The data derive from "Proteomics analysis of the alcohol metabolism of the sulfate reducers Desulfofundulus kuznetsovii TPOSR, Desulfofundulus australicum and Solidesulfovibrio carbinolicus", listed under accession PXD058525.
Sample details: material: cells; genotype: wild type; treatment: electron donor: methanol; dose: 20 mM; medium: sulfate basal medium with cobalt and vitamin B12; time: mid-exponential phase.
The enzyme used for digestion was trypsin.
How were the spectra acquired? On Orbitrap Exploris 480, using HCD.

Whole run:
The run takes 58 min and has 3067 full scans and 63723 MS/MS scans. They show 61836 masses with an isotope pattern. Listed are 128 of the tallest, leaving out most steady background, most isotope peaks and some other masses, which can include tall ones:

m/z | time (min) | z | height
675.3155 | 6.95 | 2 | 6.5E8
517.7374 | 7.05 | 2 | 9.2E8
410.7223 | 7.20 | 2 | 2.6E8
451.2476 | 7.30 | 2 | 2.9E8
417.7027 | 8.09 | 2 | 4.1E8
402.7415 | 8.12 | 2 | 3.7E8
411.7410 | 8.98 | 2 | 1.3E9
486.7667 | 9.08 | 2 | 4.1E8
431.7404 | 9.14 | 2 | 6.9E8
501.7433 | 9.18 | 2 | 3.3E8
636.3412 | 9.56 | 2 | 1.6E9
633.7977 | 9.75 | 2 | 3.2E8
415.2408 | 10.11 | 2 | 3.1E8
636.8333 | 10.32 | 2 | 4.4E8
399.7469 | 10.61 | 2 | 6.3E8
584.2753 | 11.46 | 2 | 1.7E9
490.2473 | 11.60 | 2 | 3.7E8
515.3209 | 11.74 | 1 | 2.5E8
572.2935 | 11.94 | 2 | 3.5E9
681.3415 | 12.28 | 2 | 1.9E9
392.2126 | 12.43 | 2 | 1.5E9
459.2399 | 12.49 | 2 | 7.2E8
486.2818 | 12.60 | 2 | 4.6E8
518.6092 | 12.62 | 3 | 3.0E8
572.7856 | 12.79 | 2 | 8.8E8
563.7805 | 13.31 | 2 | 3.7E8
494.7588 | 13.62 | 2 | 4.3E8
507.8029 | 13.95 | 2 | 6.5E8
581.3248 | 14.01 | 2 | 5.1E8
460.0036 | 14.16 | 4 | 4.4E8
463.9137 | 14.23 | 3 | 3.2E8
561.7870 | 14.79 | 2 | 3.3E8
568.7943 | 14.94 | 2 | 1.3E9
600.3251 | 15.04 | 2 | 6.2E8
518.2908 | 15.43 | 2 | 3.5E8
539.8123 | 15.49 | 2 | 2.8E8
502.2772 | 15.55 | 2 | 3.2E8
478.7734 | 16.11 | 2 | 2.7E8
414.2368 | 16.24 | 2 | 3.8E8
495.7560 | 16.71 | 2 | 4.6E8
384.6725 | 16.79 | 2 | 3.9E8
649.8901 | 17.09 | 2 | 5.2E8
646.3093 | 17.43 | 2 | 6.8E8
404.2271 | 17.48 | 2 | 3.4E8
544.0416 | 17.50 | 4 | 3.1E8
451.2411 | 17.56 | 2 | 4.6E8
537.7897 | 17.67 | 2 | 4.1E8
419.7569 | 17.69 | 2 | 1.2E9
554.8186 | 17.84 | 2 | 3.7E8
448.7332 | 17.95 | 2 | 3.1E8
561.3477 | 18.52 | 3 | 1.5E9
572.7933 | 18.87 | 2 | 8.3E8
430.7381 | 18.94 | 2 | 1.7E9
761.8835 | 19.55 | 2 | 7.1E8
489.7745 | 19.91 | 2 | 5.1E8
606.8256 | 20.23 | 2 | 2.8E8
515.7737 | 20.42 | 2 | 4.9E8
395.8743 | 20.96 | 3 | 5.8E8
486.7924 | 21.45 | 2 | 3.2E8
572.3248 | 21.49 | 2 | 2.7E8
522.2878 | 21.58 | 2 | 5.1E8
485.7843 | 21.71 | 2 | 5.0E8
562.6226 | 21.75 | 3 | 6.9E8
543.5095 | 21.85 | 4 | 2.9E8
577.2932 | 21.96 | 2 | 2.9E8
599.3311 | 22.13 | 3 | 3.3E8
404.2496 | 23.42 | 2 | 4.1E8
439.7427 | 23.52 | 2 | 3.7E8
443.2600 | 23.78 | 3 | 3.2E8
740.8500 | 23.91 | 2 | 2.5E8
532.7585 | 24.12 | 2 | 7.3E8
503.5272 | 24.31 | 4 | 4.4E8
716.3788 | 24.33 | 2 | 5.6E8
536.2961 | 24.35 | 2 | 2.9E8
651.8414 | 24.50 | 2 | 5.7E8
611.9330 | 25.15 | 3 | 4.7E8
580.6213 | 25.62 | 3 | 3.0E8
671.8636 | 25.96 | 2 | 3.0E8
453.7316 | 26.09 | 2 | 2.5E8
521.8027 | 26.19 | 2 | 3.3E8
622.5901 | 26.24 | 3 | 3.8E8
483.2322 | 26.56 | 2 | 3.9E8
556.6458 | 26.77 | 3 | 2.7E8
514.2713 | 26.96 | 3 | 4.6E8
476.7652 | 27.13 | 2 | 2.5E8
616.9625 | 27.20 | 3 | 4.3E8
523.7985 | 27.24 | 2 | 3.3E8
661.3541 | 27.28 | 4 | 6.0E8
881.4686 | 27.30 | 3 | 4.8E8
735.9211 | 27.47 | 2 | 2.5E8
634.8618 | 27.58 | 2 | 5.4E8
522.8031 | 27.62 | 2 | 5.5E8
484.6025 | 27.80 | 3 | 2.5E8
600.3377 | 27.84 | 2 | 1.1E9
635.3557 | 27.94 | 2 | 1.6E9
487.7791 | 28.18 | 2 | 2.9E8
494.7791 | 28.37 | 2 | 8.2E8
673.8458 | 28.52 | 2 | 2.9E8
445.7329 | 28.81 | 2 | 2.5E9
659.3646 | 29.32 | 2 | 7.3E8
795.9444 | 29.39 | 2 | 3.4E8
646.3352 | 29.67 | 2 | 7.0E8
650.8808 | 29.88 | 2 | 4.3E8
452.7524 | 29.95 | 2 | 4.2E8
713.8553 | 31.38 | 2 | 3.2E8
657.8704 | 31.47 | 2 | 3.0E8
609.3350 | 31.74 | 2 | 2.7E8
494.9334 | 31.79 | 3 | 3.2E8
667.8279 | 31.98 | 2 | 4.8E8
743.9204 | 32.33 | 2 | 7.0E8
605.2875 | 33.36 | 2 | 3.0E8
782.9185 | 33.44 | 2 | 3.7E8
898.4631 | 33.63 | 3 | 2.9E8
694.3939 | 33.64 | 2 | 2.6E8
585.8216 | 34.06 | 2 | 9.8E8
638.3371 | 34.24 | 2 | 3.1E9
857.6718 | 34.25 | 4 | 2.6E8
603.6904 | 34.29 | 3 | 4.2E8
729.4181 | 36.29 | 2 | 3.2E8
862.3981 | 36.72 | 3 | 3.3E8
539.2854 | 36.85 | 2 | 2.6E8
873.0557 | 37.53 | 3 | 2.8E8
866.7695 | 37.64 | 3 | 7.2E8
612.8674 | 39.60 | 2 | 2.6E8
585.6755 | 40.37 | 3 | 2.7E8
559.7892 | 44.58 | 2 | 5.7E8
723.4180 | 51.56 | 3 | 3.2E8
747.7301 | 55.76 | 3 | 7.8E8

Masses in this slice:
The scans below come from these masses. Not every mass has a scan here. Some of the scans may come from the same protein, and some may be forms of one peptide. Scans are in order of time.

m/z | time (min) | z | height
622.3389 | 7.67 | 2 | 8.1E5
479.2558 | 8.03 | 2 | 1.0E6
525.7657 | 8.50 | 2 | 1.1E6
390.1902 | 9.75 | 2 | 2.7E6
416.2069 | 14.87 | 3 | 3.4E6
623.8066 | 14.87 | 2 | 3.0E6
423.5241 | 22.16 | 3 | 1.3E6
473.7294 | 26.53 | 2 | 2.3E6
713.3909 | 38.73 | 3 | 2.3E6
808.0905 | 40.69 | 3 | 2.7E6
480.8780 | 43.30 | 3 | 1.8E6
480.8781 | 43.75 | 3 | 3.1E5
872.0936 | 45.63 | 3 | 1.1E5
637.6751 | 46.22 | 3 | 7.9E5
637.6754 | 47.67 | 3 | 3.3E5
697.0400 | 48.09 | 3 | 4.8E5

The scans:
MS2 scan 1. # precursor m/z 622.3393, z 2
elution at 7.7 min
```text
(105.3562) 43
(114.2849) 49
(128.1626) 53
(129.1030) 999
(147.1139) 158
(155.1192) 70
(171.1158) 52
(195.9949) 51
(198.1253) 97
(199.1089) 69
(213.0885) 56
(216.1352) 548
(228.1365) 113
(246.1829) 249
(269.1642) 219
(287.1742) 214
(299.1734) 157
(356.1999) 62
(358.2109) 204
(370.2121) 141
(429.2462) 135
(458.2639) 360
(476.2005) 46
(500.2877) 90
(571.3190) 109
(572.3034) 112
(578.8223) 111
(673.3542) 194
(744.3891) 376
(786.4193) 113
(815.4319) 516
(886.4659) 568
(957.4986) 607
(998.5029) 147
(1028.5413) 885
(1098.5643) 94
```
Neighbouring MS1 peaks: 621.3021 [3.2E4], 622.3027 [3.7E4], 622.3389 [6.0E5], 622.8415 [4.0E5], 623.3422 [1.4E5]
What it could be:
* SKAAAAATNPDVK [99%]
What each peak is: y1-H2O at 129.1030, y11 at 1028.5413, y10 at 957.4986, y9 at 886.4659, b2 at 216.1352, y8 at 815.4319, y7 at 744.3891, y4 at 458.2639, y2 at 246.1829, b3-H2O at 269.1642, b3 at 287.1742, b4 at 358.2109, y6 at 673.3542, y1 at 147.1139, b11 at 998.5029, b5 at 429.2462, b9 at 786.4193, y5 at 572.3034, y12(2+) at 578.8223, b7 at 571.3190, b2-H2O at 198.1253, b6 at 500.2877, b2-NH3 at 199.1089, int(PD) at 213.0885

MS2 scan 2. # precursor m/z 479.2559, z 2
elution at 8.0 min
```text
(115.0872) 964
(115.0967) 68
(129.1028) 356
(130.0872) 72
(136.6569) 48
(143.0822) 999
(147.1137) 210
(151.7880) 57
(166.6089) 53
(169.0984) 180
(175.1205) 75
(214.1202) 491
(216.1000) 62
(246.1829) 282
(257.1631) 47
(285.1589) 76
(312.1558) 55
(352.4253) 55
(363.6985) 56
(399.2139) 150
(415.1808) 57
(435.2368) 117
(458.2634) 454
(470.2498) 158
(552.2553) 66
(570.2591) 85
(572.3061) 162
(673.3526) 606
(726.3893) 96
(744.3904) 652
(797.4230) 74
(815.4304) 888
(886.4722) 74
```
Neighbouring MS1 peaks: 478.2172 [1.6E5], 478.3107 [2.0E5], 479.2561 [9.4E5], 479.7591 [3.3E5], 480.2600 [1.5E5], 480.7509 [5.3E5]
Against scan 1, this peptide measures about 286.17 Da lighter. The peaks in common include scan 1's y1, y2, y4, y5, y6, y7, y8 and y9. Shifted by that mass: scan 1's b5 to 143.0822 (b2 here), b6 to 214.1202 (b3 here), b7 to 285.1589 (b4 here).
What it could be:
* AAAATNPDVK [99%]
What each peak is: b2 at 143.0822, a2 at 115.0872, y8 at 815.4304, y7 at 744.3904, y6 at 673.3526, b3 at 214.1202, y4 at 458.2634, y1-H2O at 129.1028, y2 at 246.1829, y1 at 147.1137, y5 at 572.3061, parent-H2O(2+) at 470.2498, y8-H2O(2+) at 399.2139, y7-H2O at 726.3893, b4 at 285.1589, y9 at 886.4722, y8-H2O at 797.4230, y1-NH3 at 130.0872, int(TN) at 216.1000, y7-H2O(2+) at 363.6985, int(PDV) at 312.1558, a4 at 257.1631

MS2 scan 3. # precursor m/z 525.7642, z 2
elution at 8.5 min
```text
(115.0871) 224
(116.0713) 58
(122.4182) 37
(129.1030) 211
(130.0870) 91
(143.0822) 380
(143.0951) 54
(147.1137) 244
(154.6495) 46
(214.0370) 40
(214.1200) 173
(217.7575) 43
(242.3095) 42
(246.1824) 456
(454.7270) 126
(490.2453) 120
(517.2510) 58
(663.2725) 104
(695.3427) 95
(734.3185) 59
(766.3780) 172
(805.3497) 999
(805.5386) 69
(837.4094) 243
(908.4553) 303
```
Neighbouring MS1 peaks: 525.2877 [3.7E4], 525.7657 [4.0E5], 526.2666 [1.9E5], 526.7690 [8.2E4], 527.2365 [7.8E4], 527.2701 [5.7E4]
Against scan 2, the neutral mass is about 93.02 Da heavier. Recurring here: scan 2's b2, b3, y1 and y2. Shifted by that mass: scan 2's y6 to 766.3780 (y7 here), y7 to 837.4094 (y8 here), y8 to 908.4553 (y9 here).
What it could be:
* AAAAATNPDVK and a sodium ion in place of a proton (+21.982 Da), position not fixed by the fragments [90%]
What each peak is: b9 at 805.3497, y2 at 246.1824, b2 at 143.0822, y9 at 908.4553, y1 at 147.1137, y8 at 837.4094, a2 at 115.0871, y1-H2O at 129.1030, b3 at 214.1200, y7 at 766.3780, y9(2+) at 454.7270, y10(2+) at 490.2453, y6 at 695.3427, y1-NH3 at 130.0870, parent-NH3(2+) at 517.2510

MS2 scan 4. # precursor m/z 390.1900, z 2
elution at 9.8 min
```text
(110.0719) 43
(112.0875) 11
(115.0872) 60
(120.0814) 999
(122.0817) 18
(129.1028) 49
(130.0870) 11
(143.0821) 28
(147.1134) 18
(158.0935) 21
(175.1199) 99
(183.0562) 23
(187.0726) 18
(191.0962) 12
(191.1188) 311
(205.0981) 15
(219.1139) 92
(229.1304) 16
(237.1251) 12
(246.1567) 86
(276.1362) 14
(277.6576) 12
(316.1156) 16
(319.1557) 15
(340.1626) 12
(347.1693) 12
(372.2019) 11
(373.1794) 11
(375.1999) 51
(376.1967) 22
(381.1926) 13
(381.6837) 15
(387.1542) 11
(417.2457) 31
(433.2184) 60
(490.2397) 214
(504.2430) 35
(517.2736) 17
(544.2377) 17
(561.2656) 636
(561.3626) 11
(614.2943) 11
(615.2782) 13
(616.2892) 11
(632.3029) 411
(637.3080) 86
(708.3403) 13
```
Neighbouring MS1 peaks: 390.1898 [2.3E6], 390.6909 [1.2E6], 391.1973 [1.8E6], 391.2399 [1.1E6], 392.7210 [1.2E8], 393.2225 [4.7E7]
What it could be:
* FAGEEAR [99%]
What each peak is: imm F at 120.0814, y5 at 561.2656, y6 at 632.3029, a2 at 191.1188, y1 at 175.1199, b2 at 219.1139, y2 at 246.1567, y3 at 375.1999, y4 at 504.2430, y1-NH3 at 158.0935, int(GE) at 187.0726, y5-NH3 at 544.2377, int(GEE) at 316.1156, y2-NH3 at 229.1304, b3 at 276.1362, y6-NH3 at 615.2782, int(AGEE) at 387.1542, y6-H2O at 614.2943, imm R-NH3 at 112.0875

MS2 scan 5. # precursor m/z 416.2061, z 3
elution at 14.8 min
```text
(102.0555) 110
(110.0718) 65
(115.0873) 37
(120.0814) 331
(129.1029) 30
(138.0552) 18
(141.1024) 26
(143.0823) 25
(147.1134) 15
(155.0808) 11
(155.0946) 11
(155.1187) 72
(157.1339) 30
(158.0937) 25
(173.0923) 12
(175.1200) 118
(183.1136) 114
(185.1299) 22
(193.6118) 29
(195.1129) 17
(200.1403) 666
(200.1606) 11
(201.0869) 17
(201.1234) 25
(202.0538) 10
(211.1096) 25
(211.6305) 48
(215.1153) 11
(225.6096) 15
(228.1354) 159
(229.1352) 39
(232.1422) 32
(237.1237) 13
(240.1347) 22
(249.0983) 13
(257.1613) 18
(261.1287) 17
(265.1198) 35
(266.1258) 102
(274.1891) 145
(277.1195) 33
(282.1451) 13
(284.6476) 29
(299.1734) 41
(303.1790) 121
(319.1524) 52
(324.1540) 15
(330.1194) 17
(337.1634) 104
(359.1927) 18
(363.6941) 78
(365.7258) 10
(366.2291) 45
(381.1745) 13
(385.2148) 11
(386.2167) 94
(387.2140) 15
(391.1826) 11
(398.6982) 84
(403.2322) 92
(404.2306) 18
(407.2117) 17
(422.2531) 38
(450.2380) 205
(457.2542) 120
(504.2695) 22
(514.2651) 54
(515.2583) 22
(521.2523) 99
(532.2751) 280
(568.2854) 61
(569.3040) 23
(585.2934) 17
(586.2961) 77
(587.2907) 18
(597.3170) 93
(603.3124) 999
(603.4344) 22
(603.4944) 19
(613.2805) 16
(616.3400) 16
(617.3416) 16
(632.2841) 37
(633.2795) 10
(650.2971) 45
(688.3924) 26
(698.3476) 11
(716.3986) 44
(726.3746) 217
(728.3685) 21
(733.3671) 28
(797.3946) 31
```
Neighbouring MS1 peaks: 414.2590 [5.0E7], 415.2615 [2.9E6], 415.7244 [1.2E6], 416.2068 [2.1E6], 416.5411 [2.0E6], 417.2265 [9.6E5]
What it could be:
* HQAIFEAM[Oxidation]AGR [99%]
What each peak is: imm F at 120.0814, y3 at 303.1790, y5-CH4SO at 457.2542, y1 at 175.1200, imm E at 102.0555, b3 at 337.1634, b2 at 266.1258, y5 at 521.2523, y4-CH4SO at 386.2167, b5 at 597.3170, y6-CH4SO at 586.2961, imm H at 110.0718, b3-H2O at 319.1524, y6 at 650.2971, y6-H2O at 632.2841, y2 at 232.1422, b7 at 797.3946, y4-CH4SO(2+) at 193.6118, y7-CH4SO at 733.3671, y1-NH3 at 158.0937, y5(2+) at 261.1287, y4(2+) at 225.6096, b2-NH3 at 249.0983, y2-NH3 at 215.1153
Likely co-fragmented peptide: NLAEEVR (2+, m/z 415.72): b2 at 228.1354, y2 at 274.1891, b3 at 299.1734, y3 at 403.2322, y4 at 532.2751, y5 at 603.3124, y6 at 716.3986

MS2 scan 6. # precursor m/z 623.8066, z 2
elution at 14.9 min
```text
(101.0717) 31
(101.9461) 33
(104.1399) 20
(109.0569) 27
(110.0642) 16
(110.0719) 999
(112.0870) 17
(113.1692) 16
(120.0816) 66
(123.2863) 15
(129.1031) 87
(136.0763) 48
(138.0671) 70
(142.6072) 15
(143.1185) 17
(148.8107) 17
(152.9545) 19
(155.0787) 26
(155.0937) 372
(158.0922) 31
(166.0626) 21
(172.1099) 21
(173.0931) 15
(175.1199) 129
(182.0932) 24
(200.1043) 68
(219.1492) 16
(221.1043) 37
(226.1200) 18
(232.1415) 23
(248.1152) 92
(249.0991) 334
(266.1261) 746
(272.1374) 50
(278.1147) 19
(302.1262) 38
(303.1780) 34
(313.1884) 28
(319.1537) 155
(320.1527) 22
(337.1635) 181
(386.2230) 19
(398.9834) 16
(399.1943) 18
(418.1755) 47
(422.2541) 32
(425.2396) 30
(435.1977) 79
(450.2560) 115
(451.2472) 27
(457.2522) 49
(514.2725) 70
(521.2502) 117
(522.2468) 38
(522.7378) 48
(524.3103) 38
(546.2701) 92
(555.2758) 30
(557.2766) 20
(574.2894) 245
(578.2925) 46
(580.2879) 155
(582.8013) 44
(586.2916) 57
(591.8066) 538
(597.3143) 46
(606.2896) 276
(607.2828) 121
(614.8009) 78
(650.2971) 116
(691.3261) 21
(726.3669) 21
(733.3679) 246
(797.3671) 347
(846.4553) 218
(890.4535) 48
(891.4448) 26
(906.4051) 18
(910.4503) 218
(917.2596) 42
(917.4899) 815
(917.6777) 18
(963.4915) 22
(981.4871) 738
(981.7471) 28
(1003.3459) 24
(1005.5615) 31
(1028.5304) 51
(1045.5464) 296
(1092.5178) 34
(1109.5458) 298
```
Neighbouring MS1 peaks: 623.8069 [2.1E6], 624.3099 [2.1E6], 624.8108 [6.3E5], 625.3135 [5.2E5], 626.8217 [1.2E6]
The same neutral mass as scan 5, at another charge and at about the same time. Recurring here: that scan's b2, b3, b5, y1, y2, y3, y5 and y6.
What it could be:
* HQAIFEAM[Oxidation]AGR [99%]
What each peak is: imm H at 110.0719, y9-CH4SO at 917.4899, b2 at 266.1261, y9 at 981.4871, parent-CH4SO(2+) at 591.8066, y7 at 797.3671, b2-NH3 at 249.0991, y10 at 1109.5458, y10-CH4SO at 1045.5464, y7-CH4SO at 733.3679, y8-CH4SO at 846.4553, y8 at 910.4503, b3 at 337.1635, b3-H2O at 319.1537, b5-NH3 at 580.2879, y1 at 175.1199, y5 at 521.2502, y6 at 650.2971, b2-H2O at 248.1152, y10-H2O(2+) at 546.2701, parent-H2O(2+) at 614.8009, int(QA) at 200.1043, imm F at 120.0816, y5-CH4SO at 457.2522, b5 at 597.3143, y3 at 303.1780, y10-NH3 at 1092.5178, imm Q at 101.0717, y1-NH3 at 158.0922, y10(2+) at 555.2758, int(QAI) at 313.1884, y2 at 232.1415, int(QA-CO) at 172.1099, b6 at 726.3669, imm R-NH3 at 112.0870

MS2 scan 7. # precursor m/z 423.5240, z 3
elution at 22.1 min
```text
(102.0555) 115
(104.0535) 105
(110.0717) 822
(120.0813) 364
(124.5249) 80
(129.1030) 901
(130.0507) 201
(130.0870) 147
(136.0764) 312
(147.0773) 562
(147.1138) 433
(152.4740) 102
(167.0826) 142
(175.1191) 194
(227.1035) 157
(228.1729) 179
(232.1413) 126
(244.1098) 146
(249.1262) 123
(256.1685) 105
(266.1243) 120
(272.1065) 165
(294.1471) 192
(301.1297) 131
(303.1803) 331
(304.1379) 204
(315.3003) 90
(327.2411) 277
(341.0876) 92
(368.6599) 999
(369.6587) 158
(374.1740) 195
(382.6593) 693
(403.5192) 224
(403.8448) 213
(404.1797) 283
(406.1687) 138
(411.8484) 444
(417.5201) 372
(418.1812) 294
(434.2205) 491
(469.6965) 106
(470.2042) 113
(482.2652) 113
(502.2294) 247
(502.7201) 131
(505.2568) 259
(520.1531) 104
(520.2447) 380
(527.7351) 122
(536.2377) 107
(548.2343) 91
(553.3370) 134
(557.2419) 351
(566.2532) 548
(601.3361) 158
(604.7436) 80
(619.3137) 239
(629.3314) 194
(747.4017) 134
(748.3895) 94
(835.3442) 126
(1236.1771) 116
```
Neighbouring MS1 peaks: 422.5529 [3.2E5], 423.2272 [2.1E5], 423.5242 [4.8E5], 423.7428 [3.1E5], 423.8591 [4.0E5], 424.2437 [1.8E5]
Against scan 6, the neutral mass is about 21.95 Da heavier. Shared peaks include scan 6's b2, y1, y2 and y3. Moved by the same mass, divided by the ion's charge: that scan's y10(2+) to 566.2532.
What it could be:
* HQAIFEAMAGR plus a calcium ion in place of two protons (+37.947 Da), site not determined [90%]
What each peak is: imm H at 110.0717, b6(2+) at 382.6593, y10(2+) at 566.2532, y4 at 434.2205, parent-H2O(3+) at 417.5201, imm F at 120.0813, y10-H2O(2+) at 557.2419, y3 at 303.1803, b7(2+) at 418.1812, y5 at 505.2568, y9(2+) at 502.2294, y1 at 175.1191, y2 at 232.1413, b7 at 835.3442, b2 at 266.1243, imm M at 104.0535

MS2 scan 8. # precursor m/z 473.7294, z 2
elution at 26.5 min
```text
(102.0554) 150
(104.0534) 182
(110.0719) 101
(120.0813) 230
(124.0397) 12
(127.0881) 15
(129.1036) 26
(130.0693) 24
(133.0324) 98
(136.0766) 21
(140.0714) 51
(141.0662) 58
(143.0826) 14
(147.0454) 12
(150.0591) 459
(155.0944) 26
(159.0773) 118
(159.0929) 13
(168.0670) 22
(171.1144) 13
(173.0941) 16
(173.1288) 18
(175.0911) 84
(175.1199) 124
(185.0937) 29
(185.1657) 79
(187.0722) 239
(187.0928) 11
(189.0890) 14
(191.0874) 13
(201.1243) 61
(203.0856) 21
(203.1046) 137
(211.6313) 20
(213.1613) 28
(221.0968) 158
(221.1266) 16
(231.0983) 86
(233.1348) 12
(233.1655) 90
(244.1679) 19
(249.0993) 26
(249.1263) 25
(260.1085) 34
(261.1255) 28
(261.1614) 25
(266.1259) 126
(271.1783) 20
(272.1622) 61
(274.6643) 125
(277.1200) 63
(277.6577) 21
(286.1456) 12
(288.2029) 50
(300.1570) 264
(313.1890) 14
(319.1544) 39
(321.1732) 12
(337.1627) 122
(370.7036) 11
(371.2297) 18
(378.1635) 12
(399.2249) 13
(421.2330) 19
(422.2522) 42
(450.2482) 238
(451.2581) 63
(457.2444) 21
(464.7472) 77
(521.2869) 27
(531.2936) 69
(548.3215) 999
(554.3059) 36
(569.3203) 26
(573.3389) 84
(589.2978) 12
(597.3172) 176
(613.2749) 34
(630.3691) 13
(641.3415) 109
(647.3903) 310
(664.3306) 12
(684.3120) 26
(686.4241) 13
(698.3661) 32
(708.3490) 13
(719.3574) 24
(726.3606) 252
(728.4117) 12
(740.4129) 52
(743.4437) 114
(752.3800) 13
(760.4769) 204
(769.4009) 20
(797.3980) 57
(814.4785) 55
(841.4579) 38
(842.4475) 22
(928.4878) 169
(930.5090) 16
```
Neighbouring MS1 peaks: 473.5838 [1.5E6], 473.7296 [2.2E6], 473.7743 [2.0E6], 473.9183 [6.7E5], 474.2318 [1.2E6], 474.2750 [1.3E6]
Relative to scan 5, this peptide measures about 300.15 Da lighter. Shared peaks include that scan's b2, b3, b5 and b7. Shifted by that mass: that scan's y5 to 221.0968 (y2 here).
What it could be:
* HQAIFEAM [99%]
What each peak is: y1 at 150.0591, b6 at 726.3606, b4 at 450.2482, imm F at 120.0813, imm M at 104.0534, b5 at 597.3172, y2 at 221.0968, imm E at 102.0554, b2 at 266.1259, b3 at 337.1627, imm H at 110.0719, b7 at 797.3980, a4 at 422.2522, b3-H2O at 319.1544, a6 at 698.3661, b2-NH3 at 249.0993, a5 at 569.3203, y2-H2O at 203.0856, a7 at 769.4009, int(QAI) at 313.1890, b6-H2O at 708.3490

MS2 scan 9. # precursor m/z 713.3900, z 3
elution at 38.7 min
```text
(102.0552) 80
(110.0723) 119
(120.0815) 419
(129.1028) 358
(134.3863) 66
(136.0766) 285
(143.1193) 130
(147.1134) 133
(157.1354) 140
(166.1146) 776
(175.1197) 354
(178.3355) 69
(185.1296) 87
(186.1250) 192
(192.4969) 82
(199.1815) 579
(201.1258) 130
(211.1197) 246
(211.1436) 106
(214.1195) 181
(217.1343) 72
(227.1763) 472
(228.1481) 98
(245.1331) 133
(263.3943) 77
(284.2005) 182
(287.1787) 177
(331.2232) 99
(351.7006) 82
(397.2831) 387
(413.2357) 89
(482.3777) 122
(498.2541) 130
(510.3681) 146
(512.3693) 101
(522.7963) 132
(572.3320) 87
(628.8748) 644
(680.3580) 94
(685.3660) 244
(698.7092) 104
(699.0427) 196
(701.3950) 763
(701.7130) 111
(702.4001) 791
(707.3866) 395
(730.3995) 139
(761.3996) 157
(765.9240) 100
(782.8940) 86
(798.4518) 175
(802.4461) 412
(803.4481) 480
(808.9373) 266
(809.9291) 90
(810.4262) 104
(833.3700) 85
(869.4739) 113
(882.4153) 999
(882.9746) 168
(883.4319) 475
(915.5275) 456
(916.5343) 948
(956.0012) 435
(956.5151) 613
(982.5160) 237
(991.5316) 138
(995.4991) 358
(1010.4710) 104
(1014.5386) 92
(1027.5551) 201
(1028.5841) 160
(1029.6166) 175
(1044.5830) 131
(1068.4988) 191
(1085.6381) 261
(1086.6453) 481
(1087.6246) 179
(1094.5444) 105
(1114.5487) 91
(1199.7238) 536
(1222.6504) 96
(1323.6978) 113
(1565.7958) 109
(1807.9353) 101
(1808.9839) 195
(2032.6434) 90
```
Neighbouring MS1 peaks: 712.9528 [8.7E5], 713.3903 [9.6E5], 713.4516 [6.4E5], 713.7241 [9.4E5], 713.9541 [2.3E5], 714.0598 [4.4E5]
What it could be:
* ARFFSASDIVGTAIEIERR [99%]
What each peak is: b8 at 882.4153, y5 at 702.4001, y2(2+) at 166.1146, y11(2+) at 628.8748, y17(2+) at 956.0012, imm F at 120.0815, parent-H2O(3+) at 707.3866, b9 at 995.4991, y1 at 175.1197, y15(2+) at 808.9373, b2-NH3 at 211.1197, y5-NH3 at 685.3660, b18(2+) at 982.5160, y9-NH3 at 1027.5551, y4(2+) at 287.1787, y6-NH3 at 798.4518, y9(2+) at 522.7963, y9 at 1044.5830, b9(2+) at 498.2541, b15 at 1565.7958, b17 at 1807.9353, y2 at 331.2232, b2 at 228.1481, b6 at 680.3580, y10(2+) at 572.3320, y5(2+) at 351.7006, imm E at 102.0552
Likely co-fragmented peptide: LILGILTPSAGTIR (2+, m/z 712.95): b2 at 227.1763, b4 at 397.2831, b5 at 510.3681, y7 at 701.3950, y8 at 802.4461, y9 at 915.5275, y11 at 1085.6381

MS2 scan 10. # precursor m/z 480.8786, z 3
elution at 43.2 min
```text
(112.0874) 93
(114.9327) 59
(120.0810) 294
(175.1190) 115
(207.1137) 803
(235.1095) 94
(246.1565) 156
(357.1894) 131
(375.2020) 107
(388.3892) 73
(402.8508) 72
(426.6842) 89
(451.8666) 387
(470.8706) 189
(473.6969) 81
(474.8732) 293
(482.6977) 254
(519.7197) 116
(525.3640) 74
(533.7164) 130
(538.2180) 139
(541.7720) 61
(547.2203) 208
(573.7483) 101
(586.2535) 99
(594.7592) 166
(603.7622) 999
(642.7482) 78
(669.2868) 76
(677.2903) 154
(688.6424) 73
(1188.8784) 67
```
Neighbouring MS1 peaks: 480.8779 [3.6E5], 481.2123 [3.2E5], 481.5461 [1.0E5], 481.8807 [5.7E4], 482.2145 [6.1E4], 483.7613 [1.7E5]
Against scan 4, the neutral mass is about 661.25 Da heavier. Recurring here: that scan's y1, y2 and y3.
What it could be:
* SFLEFFAGEEAR and a calcium ion in place of two protons (+37.947 Da), position not fixed by the fragments [90%]
What each peak is: y10(2+) at 603.7622, a2 at 207.1137, y11(3+) at 451.8666, imm F at 120.0810, parent-H2O(3+) at 474.8732, y8(2+) at 482.6977, y9(2+) at 547.2203, y10-H2O(2+) at 594.7592, y2 at 246.1565, y11(2+) at 677.2903, y9-H2O(2+) at 538.2180, y3-H2O at 357.1894, y1 at 175.1190, y3 at 375.2020, b2 at 235.1095, imm R-NH3 at 112.0874, y8-H2O(2+) at 473.6969

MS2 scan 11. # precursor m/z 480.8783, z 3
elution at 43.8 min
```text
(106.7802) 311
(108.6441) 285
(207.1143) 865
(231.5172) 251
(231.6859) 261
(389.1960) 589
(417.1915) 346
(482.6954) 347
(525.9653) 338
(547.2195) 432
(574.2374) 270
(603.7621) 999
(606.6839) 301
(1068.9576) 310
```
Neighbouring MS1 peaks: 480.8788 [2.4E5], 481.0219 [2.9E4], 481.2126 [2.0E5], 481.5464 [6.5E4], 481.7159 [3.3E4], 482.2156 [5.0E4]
What it could be: unassigned

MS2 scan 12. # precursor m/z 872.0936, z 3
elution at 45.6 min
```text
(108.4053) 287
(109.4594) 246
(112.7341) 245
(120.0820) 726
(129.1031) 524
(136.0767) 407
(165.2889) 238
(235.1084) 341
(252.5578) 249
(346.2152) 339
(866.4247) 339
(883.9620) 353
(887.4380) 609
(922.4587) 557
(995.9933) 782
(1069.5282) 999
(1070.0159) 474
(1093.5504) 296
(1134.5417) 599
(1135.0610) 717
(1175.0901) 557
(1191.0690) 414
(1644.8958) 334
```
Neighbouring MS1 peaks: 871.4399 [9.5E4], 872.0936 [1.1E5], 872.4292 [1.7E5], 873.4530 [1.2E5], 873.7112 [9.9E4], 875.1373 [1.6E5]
What it could be:
* SFLEFFAGEEARHQAIFEAMAGR [60%]
* something unlisted [40%]
What each peak is: y19(2+) at 1069.5282, y18(2+) at 995.9933, imm F at 120.0820, y17(2+) at 922.4587, b2 at 235.1084, parent-NH3(3+) at 866.4247, y10 at 1093.5504

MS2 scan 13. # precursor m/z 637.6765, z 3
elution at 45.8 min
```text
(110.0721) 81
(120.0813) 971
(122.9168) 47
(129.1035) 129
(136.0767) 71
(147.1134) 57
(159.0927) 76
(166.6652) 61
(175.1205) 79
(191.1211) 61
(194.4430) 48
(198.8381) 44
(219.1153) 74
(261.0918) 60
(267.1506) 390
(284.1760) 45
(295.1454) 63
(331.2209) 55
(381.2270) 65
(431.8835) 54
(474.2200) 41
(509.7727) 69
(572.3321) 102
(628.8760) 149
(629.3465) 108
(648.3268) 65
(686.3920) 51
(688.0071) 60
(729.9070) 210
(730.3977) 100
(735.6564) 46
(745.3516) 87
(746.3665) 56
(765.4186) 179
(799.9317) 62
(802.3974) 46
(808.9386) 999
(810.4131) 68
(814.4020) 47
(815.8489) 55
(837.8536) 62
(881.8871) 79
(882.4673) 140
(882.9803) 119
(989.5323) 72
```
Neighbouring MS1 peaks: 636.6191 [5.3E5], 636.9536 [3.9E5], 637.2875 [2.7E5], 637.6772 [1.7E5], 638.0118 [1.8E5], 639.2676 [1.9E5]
Against scan 9, this peptide measures about 227.14 Da lighter. The peaks in common include scan 9's y1, y2, y10(2+), y11(2+) and y15(2+).
What it could be:
* FFSASDIVGTAIEIERR [99%]
What each peak is: y15(2+) at 808.9386, imm F at 120.0813, a2 at 267.1506, y13(2+) at 729.9070, y14(2+) at 765.4186, y11(2+) at 628.8760, y16(2+) at 882.4673, y10(2+) at 572.3321, y1 at 175.1205, b2 at 295.1454, y15-H2O(2+) at 799.9317, y2 at 331.2209, y12(2+) at 686.3920

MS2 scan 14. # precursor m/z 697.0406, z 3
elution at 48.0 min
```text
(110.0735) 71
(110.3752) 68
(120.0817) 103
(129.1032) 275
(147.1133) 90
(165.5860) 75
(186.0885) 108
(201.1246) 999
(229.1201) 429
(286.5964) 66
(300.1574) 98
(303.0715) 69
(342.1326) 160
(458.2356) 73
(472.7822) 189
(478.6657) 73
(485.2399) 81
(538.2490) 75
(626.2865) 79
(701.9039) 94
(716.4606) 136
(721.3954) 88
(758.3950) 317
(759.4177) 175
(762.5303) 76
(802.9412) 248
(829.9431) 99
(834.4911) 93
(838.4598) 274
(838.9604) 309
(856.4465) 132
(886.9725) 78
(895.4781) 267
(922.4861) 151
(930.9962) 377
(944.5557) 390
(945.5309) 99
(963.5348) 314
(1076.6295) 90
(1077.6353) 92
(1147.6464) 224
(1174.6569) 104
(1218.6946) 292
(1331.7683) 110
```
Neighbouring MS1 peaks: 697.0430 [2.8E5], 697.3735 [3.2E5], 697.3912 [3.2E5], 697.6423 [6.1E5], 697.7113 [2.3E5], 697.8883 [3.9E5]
What it could be:
* DLANASDAIAAIELAARFEK [99%]
What each peak is: a2 at 201.1246, b2 at 229.1201, y18(2+) at 930.9962, y8 at 963.5348, y16(2+) M+1 at 838.9604, y11 at 1218.6946, y1-H2O at 129.1032, y16(2+) at 838.4598, y17(2+) at 895.4781, y15(2+) at 802.9412, y10 at 1147.6464, y14(2+) at 759.4177, y18-NH3(2+) at 922.4861, y12 at 1331.7683, int(AN) at 186.0885, imm F at 120.0817, y8-H2O at 945.5309, y16-NH3(2+) at 829.9431, b3 at 300.1574, y13(2+) at 701.9039, y7 at 834.4911, y9 M+1 at 1077.6353, y1 at 147.1133, y9 at 1076.6295, y6 at 721.3954, b5 at 485.2399, y17-NH3(2+) at 886.9725

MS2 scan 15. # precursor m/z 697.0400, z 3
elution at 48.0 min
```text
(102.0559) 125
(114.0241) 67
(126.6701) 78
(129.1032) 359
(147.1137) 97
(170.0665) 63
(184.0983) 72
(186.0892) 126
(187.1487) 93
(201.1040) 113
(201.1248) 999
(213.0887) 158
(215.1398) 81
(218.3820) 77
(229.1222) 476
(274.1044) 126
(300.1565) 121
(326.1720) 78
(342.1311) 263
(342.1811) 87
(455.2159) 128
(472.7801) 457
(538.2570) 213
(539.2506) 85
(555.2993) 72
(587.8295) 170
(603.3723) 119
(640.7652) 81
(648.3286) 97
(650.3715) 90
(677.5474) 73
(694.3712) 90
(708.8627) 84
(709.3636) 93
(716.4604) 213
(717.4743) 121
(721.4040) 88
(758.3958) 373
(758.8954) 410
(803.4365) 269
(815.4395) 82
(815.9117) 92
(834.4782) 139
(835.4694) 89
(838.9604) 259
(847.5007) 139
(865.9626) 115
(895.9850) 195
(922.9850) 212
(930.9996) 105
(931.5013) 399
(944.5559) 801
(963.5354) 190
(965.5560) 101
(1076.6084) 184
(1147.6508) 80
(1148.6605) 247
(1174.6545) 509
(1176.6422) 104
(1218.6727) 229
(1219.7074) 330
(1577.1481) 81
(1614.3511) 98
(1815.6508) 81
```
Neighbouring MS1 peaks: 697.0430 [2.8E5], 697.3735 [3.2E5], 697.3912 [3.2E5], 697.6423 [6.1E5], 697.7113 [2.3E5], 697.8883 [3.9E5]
Same precursor as scan 14 and at about the same time. Recurring here: scan 14's y1, y6, y7, y8, y9, y10, y11 and y18(2+).
What it could be:
* DLANASDAIAAIELAARFEK [99%]
What each peak is: a2 at 201.1248, b2 at 229.1222, y1-H2O at 129.1032, y11 at 1218.6727, y8 at 963.5354, y9 at 1076.6084, y7 at 834.4782, int(ASD) at 274.1044, imm E at 102.0559, b3 at 300.1565, y18(2+) at 930.9996, y1 at 147.1137, y5 at 650.3715, y6 at 721.4040, y10 at 1147.6508
Likely co-fragmented peptide: AKGYIDKGELVPDEITIPMILETLK (4+, m/z 697.39): y5 at 603.3723, y6 at 716.4604, y7 at 847.5007, y8 at 944.5559, b11 at 1174.6545

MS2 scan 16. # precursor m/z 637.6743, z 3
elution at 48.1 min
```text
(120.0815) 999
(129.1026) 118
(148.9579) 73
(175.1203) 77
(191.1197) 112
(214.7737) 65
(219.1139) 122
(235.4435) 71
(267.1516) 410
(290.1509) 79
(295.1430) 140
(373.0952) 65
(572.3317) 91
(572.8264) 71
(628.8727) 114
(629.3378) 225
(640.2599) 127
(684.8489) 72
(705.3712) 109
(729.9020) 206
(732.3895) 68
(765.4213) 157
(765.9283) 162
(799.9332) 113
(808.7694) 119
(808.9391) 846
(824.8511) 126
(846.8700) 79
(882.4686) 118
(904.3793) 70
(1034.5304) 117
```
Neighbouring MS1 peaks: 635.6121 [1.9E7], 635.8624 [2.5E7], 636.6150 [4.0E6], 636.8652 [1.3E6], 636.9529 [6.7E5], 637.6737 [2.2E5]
Same precursor as scan 13, but 2 min later. The peaks in common include that scan's b2, y1, y10(2+), y11(2+), y13(2+), y14(2+), y15(2+) and y16(2+).
What it could be:
* FFSASDIVGTAIEIERR [90%]
What each peak is: imm F at 120.0815, y15(2+) at 808.9391, a2 at 267.1516, y13(2+) at 729.9020, y14(2+) M+1 at 765.9283, y14(2+) at 765.4213, b2 at 295.1430, y16(2+) at 882.4686, y11(2+) at 628.8727, y15-H2O(2+) at 799.9332, y10(2+) at 572.3317, y1 at 175.1203

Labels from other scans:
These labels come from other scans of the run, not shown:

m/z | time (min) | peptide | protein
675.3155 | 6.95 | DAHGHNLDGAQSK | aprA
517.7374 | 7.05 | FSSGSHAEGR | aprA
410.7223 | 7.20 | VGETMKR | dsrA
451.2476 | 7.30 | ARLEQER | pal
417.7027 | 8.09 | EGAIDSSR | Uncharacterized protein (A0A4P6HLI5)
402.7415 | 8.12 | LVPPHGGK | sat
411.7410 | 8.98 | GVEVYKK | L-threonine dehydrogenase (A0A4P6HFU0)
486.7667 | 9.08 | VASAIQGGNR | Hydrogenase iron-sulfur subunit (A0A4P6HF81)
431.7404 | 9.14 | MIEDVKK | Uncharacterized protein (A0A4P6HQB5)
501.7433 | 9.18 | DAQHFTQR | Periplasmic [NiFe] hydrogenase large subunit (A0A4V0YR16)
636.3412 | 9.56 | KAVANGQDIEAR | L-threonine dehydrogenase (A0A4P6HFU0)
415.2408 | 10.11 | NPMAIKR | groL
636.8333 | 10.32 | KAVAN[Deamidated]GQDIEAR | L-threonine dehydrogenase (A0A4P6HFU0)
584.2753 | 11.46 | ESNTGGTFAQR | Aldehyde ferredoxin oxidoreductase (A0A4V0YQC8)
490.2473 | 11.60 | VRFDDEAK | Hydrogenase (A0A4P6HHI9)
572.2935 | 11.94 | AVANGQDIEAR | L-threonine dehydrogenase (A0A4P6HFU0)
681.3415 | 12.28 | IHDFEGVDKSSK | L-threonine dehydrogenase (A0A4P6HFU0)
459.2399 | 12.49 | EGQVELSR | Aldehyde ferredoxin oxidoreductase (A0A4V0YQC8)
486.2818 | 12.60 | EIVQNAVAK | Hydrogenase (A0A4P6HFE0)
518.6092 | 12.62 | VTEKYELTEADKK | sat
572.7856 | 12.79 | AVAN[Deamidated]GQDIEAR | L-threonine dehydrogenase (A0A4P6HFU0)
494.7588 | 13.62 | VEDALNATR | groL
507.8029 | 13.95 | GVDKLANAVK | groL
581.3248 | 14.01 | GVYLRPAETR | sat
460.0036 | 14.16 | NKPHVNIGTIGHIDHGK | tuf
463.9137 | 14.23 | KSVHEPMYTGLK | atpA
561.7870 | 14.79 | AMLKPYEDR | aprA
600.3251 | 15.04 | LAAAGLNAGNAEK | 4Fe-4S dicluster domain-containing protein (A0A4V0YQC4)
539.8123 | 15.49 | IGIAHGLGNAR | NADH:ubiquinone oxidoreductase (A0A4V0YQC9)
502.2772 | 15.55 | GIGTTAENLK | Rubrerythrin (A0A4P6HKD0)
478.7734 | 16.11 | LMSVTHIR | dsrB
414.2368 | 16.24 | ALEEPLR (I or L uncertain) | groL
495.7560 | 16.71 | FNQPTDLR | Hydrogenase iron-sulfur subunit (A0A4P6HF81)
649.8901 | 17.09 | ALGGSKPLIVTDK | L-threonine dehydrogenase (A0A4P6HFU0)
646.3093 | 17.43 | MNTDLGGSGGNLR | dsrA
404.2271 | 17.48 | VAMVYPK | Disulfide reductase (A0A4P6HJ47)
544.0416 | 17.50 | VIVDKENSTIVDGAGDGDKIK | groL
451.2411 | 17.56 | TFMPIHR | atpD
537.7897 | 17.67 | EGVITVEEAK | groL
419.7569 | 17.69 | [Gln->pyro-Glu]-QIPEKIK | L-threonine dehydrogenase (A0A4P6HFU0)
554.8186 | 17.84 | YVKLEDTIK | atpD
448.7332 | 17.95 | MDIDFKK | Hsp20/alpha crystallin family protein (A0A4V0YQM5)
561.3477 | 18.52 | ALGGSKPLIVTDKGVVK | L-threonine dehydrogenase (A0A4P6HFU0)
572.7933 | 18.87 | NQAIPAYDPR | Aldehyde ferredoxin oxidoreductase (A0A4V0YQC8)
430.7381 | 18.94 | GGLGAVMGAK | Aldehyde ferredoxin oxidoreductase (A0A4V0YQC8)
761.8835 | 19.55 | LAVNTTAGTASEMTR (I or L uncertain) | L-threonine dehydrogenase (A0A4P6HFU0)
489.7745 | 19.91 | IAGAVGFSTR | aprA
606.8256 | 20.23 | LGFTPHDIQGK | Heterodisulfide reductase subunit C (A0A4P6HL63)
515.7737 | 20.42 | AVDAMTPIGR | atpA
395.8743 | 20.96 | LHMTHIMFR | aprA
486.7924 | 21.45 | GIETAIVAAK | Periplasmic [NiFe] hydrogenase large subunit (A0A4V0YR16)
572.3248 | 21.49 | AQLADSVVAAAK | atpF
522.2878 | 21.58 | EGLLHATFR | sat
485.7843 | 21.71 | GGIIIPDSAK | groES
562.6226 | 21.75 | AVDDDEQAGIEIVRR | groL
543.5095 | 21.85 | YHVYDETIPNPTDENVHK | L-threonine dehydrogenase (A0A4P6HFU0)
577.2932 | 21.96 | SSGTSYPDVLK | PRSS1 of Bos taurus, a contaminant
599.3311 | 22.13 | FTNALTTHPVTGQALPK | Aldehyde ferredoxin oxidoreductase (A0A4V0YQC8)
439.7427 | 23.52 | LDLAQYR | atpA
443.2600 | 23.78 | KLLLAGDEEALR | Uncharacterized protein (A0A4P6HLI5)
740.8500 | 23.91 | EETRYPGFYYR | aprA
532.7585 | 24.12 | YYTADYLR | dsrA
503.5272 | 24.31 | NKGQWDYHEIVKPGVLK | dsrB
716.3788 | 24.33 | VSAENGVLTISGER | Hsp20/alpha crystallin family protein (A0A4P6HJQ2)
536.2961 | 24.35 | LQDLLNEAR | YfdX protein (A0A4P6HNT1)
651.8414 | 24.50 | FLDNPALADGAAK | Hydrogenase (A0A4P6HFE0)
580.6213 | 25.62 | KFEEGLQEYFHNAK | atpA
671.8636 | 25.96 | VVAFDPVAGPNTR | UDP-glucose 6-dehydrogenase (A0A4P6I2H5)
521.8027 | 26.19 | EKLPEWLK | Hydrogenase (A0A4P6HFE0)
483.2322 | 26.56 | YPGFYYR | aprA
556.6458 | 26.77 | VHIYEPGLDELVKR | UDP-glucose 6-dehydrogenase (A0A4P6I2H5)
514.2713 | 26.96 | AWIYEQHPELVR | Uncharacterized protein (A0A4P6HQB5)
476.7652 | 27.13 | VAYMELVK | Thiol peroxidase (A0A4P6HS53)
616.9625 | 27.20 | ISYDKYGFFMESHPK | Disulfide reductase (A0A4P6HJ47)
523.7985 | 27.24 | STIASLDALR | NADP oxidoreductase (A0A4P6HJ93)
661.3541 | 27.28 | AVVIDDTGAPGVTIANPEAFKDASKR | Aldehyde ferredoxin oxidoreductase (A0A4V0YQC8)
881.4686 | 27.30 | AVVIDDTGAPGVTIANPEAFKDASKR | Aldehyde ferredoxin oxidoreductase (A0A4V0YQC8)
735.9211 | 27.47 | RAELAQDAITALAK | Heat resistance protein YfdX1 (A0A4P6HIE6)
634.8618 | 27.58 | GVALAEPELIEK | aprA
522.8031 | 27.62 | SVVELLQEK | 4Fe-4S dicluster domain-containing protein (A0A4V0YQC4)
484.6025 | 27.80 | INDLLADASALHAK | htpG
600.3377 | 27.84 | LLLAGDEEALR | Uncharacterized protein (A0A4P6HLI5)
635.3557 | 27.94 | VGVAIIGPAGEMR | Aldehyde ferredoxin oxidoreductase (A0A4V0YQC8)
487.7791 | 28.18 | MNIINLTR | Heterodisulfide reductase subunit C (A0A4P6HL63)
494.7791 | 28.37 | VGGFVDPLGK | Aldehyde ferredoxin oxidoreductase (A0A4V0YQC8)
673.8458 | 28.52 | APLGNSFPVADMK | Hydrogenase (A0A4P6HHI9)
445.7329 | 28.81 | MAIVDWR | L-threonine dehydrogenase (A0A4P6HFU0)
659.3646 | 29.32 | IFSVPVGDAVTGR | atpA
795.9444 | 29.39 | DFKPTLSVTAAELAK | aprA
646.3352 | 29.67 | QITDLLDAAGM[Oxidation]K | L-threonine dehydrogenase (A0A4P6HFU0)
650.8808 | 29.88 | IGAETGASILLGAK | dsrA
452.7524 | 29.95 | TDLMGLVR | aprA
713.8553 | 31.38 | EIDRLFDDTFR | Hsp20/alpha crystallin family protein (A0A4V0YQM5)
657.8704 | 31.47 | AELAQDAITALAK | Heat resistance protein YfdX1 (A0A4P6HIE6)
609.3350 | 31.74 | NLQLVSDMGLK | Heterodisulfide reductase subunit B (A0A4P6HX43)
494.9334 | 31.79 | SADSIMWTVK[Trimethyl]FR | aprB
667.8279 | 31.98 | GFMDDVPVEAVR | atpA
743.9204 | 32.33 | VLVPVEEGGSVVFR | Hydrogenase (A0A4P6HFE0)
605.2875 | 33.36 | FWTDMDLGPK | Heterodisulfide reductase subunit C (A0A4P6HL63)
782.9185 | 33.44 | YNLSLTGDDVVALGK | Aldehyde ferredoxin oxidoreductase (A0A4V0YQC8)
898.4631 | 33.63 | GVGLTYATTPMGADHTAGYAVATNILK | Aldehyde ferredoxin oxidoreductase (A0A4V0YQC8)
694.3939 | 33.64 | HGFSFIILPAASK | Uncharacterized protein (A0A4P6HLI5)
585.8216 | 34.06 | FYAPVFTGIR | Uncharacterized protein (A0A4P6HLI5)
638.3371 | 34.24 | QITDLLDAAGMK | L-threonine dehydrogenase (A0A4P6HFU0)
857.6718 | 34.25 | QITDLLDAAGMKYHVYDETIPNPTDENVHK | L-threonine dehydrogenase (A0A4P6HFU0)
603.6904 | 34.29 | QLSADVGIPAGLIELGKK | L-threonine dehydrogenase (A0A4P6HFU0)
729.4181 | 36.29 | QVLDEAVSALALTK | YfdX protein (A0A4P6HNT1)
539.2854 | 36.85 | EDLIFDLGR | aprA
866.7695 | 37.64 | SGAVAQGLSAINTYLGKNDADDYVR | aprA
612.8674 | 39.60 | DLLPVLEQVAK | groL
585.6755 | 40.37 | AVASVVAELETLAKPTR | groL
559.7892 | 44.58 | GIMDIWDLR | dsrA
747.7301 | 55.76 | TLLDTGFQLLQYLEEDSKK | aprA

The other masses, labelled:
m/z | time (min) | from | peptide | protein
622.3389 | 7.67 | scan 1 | SKAAAAATNPDVK | Rubrerythrin (A0A4P6HGD8)
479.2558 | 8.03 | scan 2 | AAAATNPDVK | Rubrerythrin (A0A4P6HGD8)
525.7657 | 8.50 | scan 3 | AAAAATNPDVK and a sodium ion in place of a proton (+21.982 Da), position not fixed by the fragments | Rubrerythrin (A0A4P6HGD8)
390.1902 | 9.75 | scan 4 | FAGEEAR | Rubrerythrin (A0A4P6HGD8)
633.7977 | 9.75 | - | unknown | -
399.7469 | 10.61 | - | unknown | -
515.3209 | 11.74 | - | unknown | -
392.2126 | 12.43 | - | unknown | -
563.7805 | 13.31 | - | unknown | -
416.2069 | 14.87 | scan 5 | HQAIFEAM[Oxidation]AGR | Rubrerythrin (A0A4P6HGD8)
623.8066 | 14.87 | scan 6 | HQAIFEAM[Oxidation]AGR | Rubrerythrin (A0A4P6HGD8)
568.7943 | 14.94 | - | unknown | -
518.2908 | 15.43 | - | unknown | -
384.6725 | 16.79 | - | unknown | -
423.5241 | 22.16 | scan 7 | HQAIFEAMAGR and a calcium ion in place of two protons (+37.947 Da), position not fixed by the fragments | Rubrerythrin (A0A4P6HGD8)
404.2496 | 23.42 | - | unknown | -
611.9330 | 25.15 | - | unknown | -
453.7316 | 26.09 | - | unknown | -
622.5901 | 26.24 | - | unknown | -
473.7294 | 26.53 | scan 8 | HQAIFEAM | Rubrerythrin (A0A4P6HGD8)
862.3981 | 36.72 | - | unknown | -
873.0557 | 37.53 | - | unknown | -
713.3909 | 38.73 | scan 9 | ARFFSASDIVGTAIEIERR | Rubrerythrin (A0A4P6HGD8)
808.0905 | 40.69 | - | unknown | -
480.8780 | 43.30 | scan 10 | SFLEFFAGEEAR + a calcium ion in place of two protons (+37.947 Da) (site open) | Rubrerythrin (A0A4P6HGD8)
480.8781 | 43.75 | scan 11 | unknown | -
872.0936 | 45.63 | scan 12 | SFLEFFAGEEARHQAIFEAMAGR (uncertain) | Rubrerythrin (A0A4P6HGD8), if the peptide is right
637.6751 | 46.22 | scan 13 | FFSASDIVGTAIEIERR | Rubrerythrin (A0A4P6HGD8)
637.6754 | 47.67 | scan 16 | FFSASDIVGTAIEIERR | Rubrerythrin (A0A4P6HGD8)
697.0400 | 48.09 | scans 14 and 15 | DLANASDAIAAIELAARFEK | Rubrerythrin (A0A4P6HGD8)
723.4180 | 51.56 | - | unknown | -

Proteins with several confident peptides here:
- Scans 1, 2, 3, 4, 5, 6, 7, 8, 9, 10, 13, 14, 15 and 16: 10 peptides of Rubrerythrin (C3Y92_00590, A0A4P6HGD8, Solidesulfovibrio carbinolicus). These scans cover residues 2-20, 26-61 and 98-117 of its 163 residues. Scan 12 may belong here too.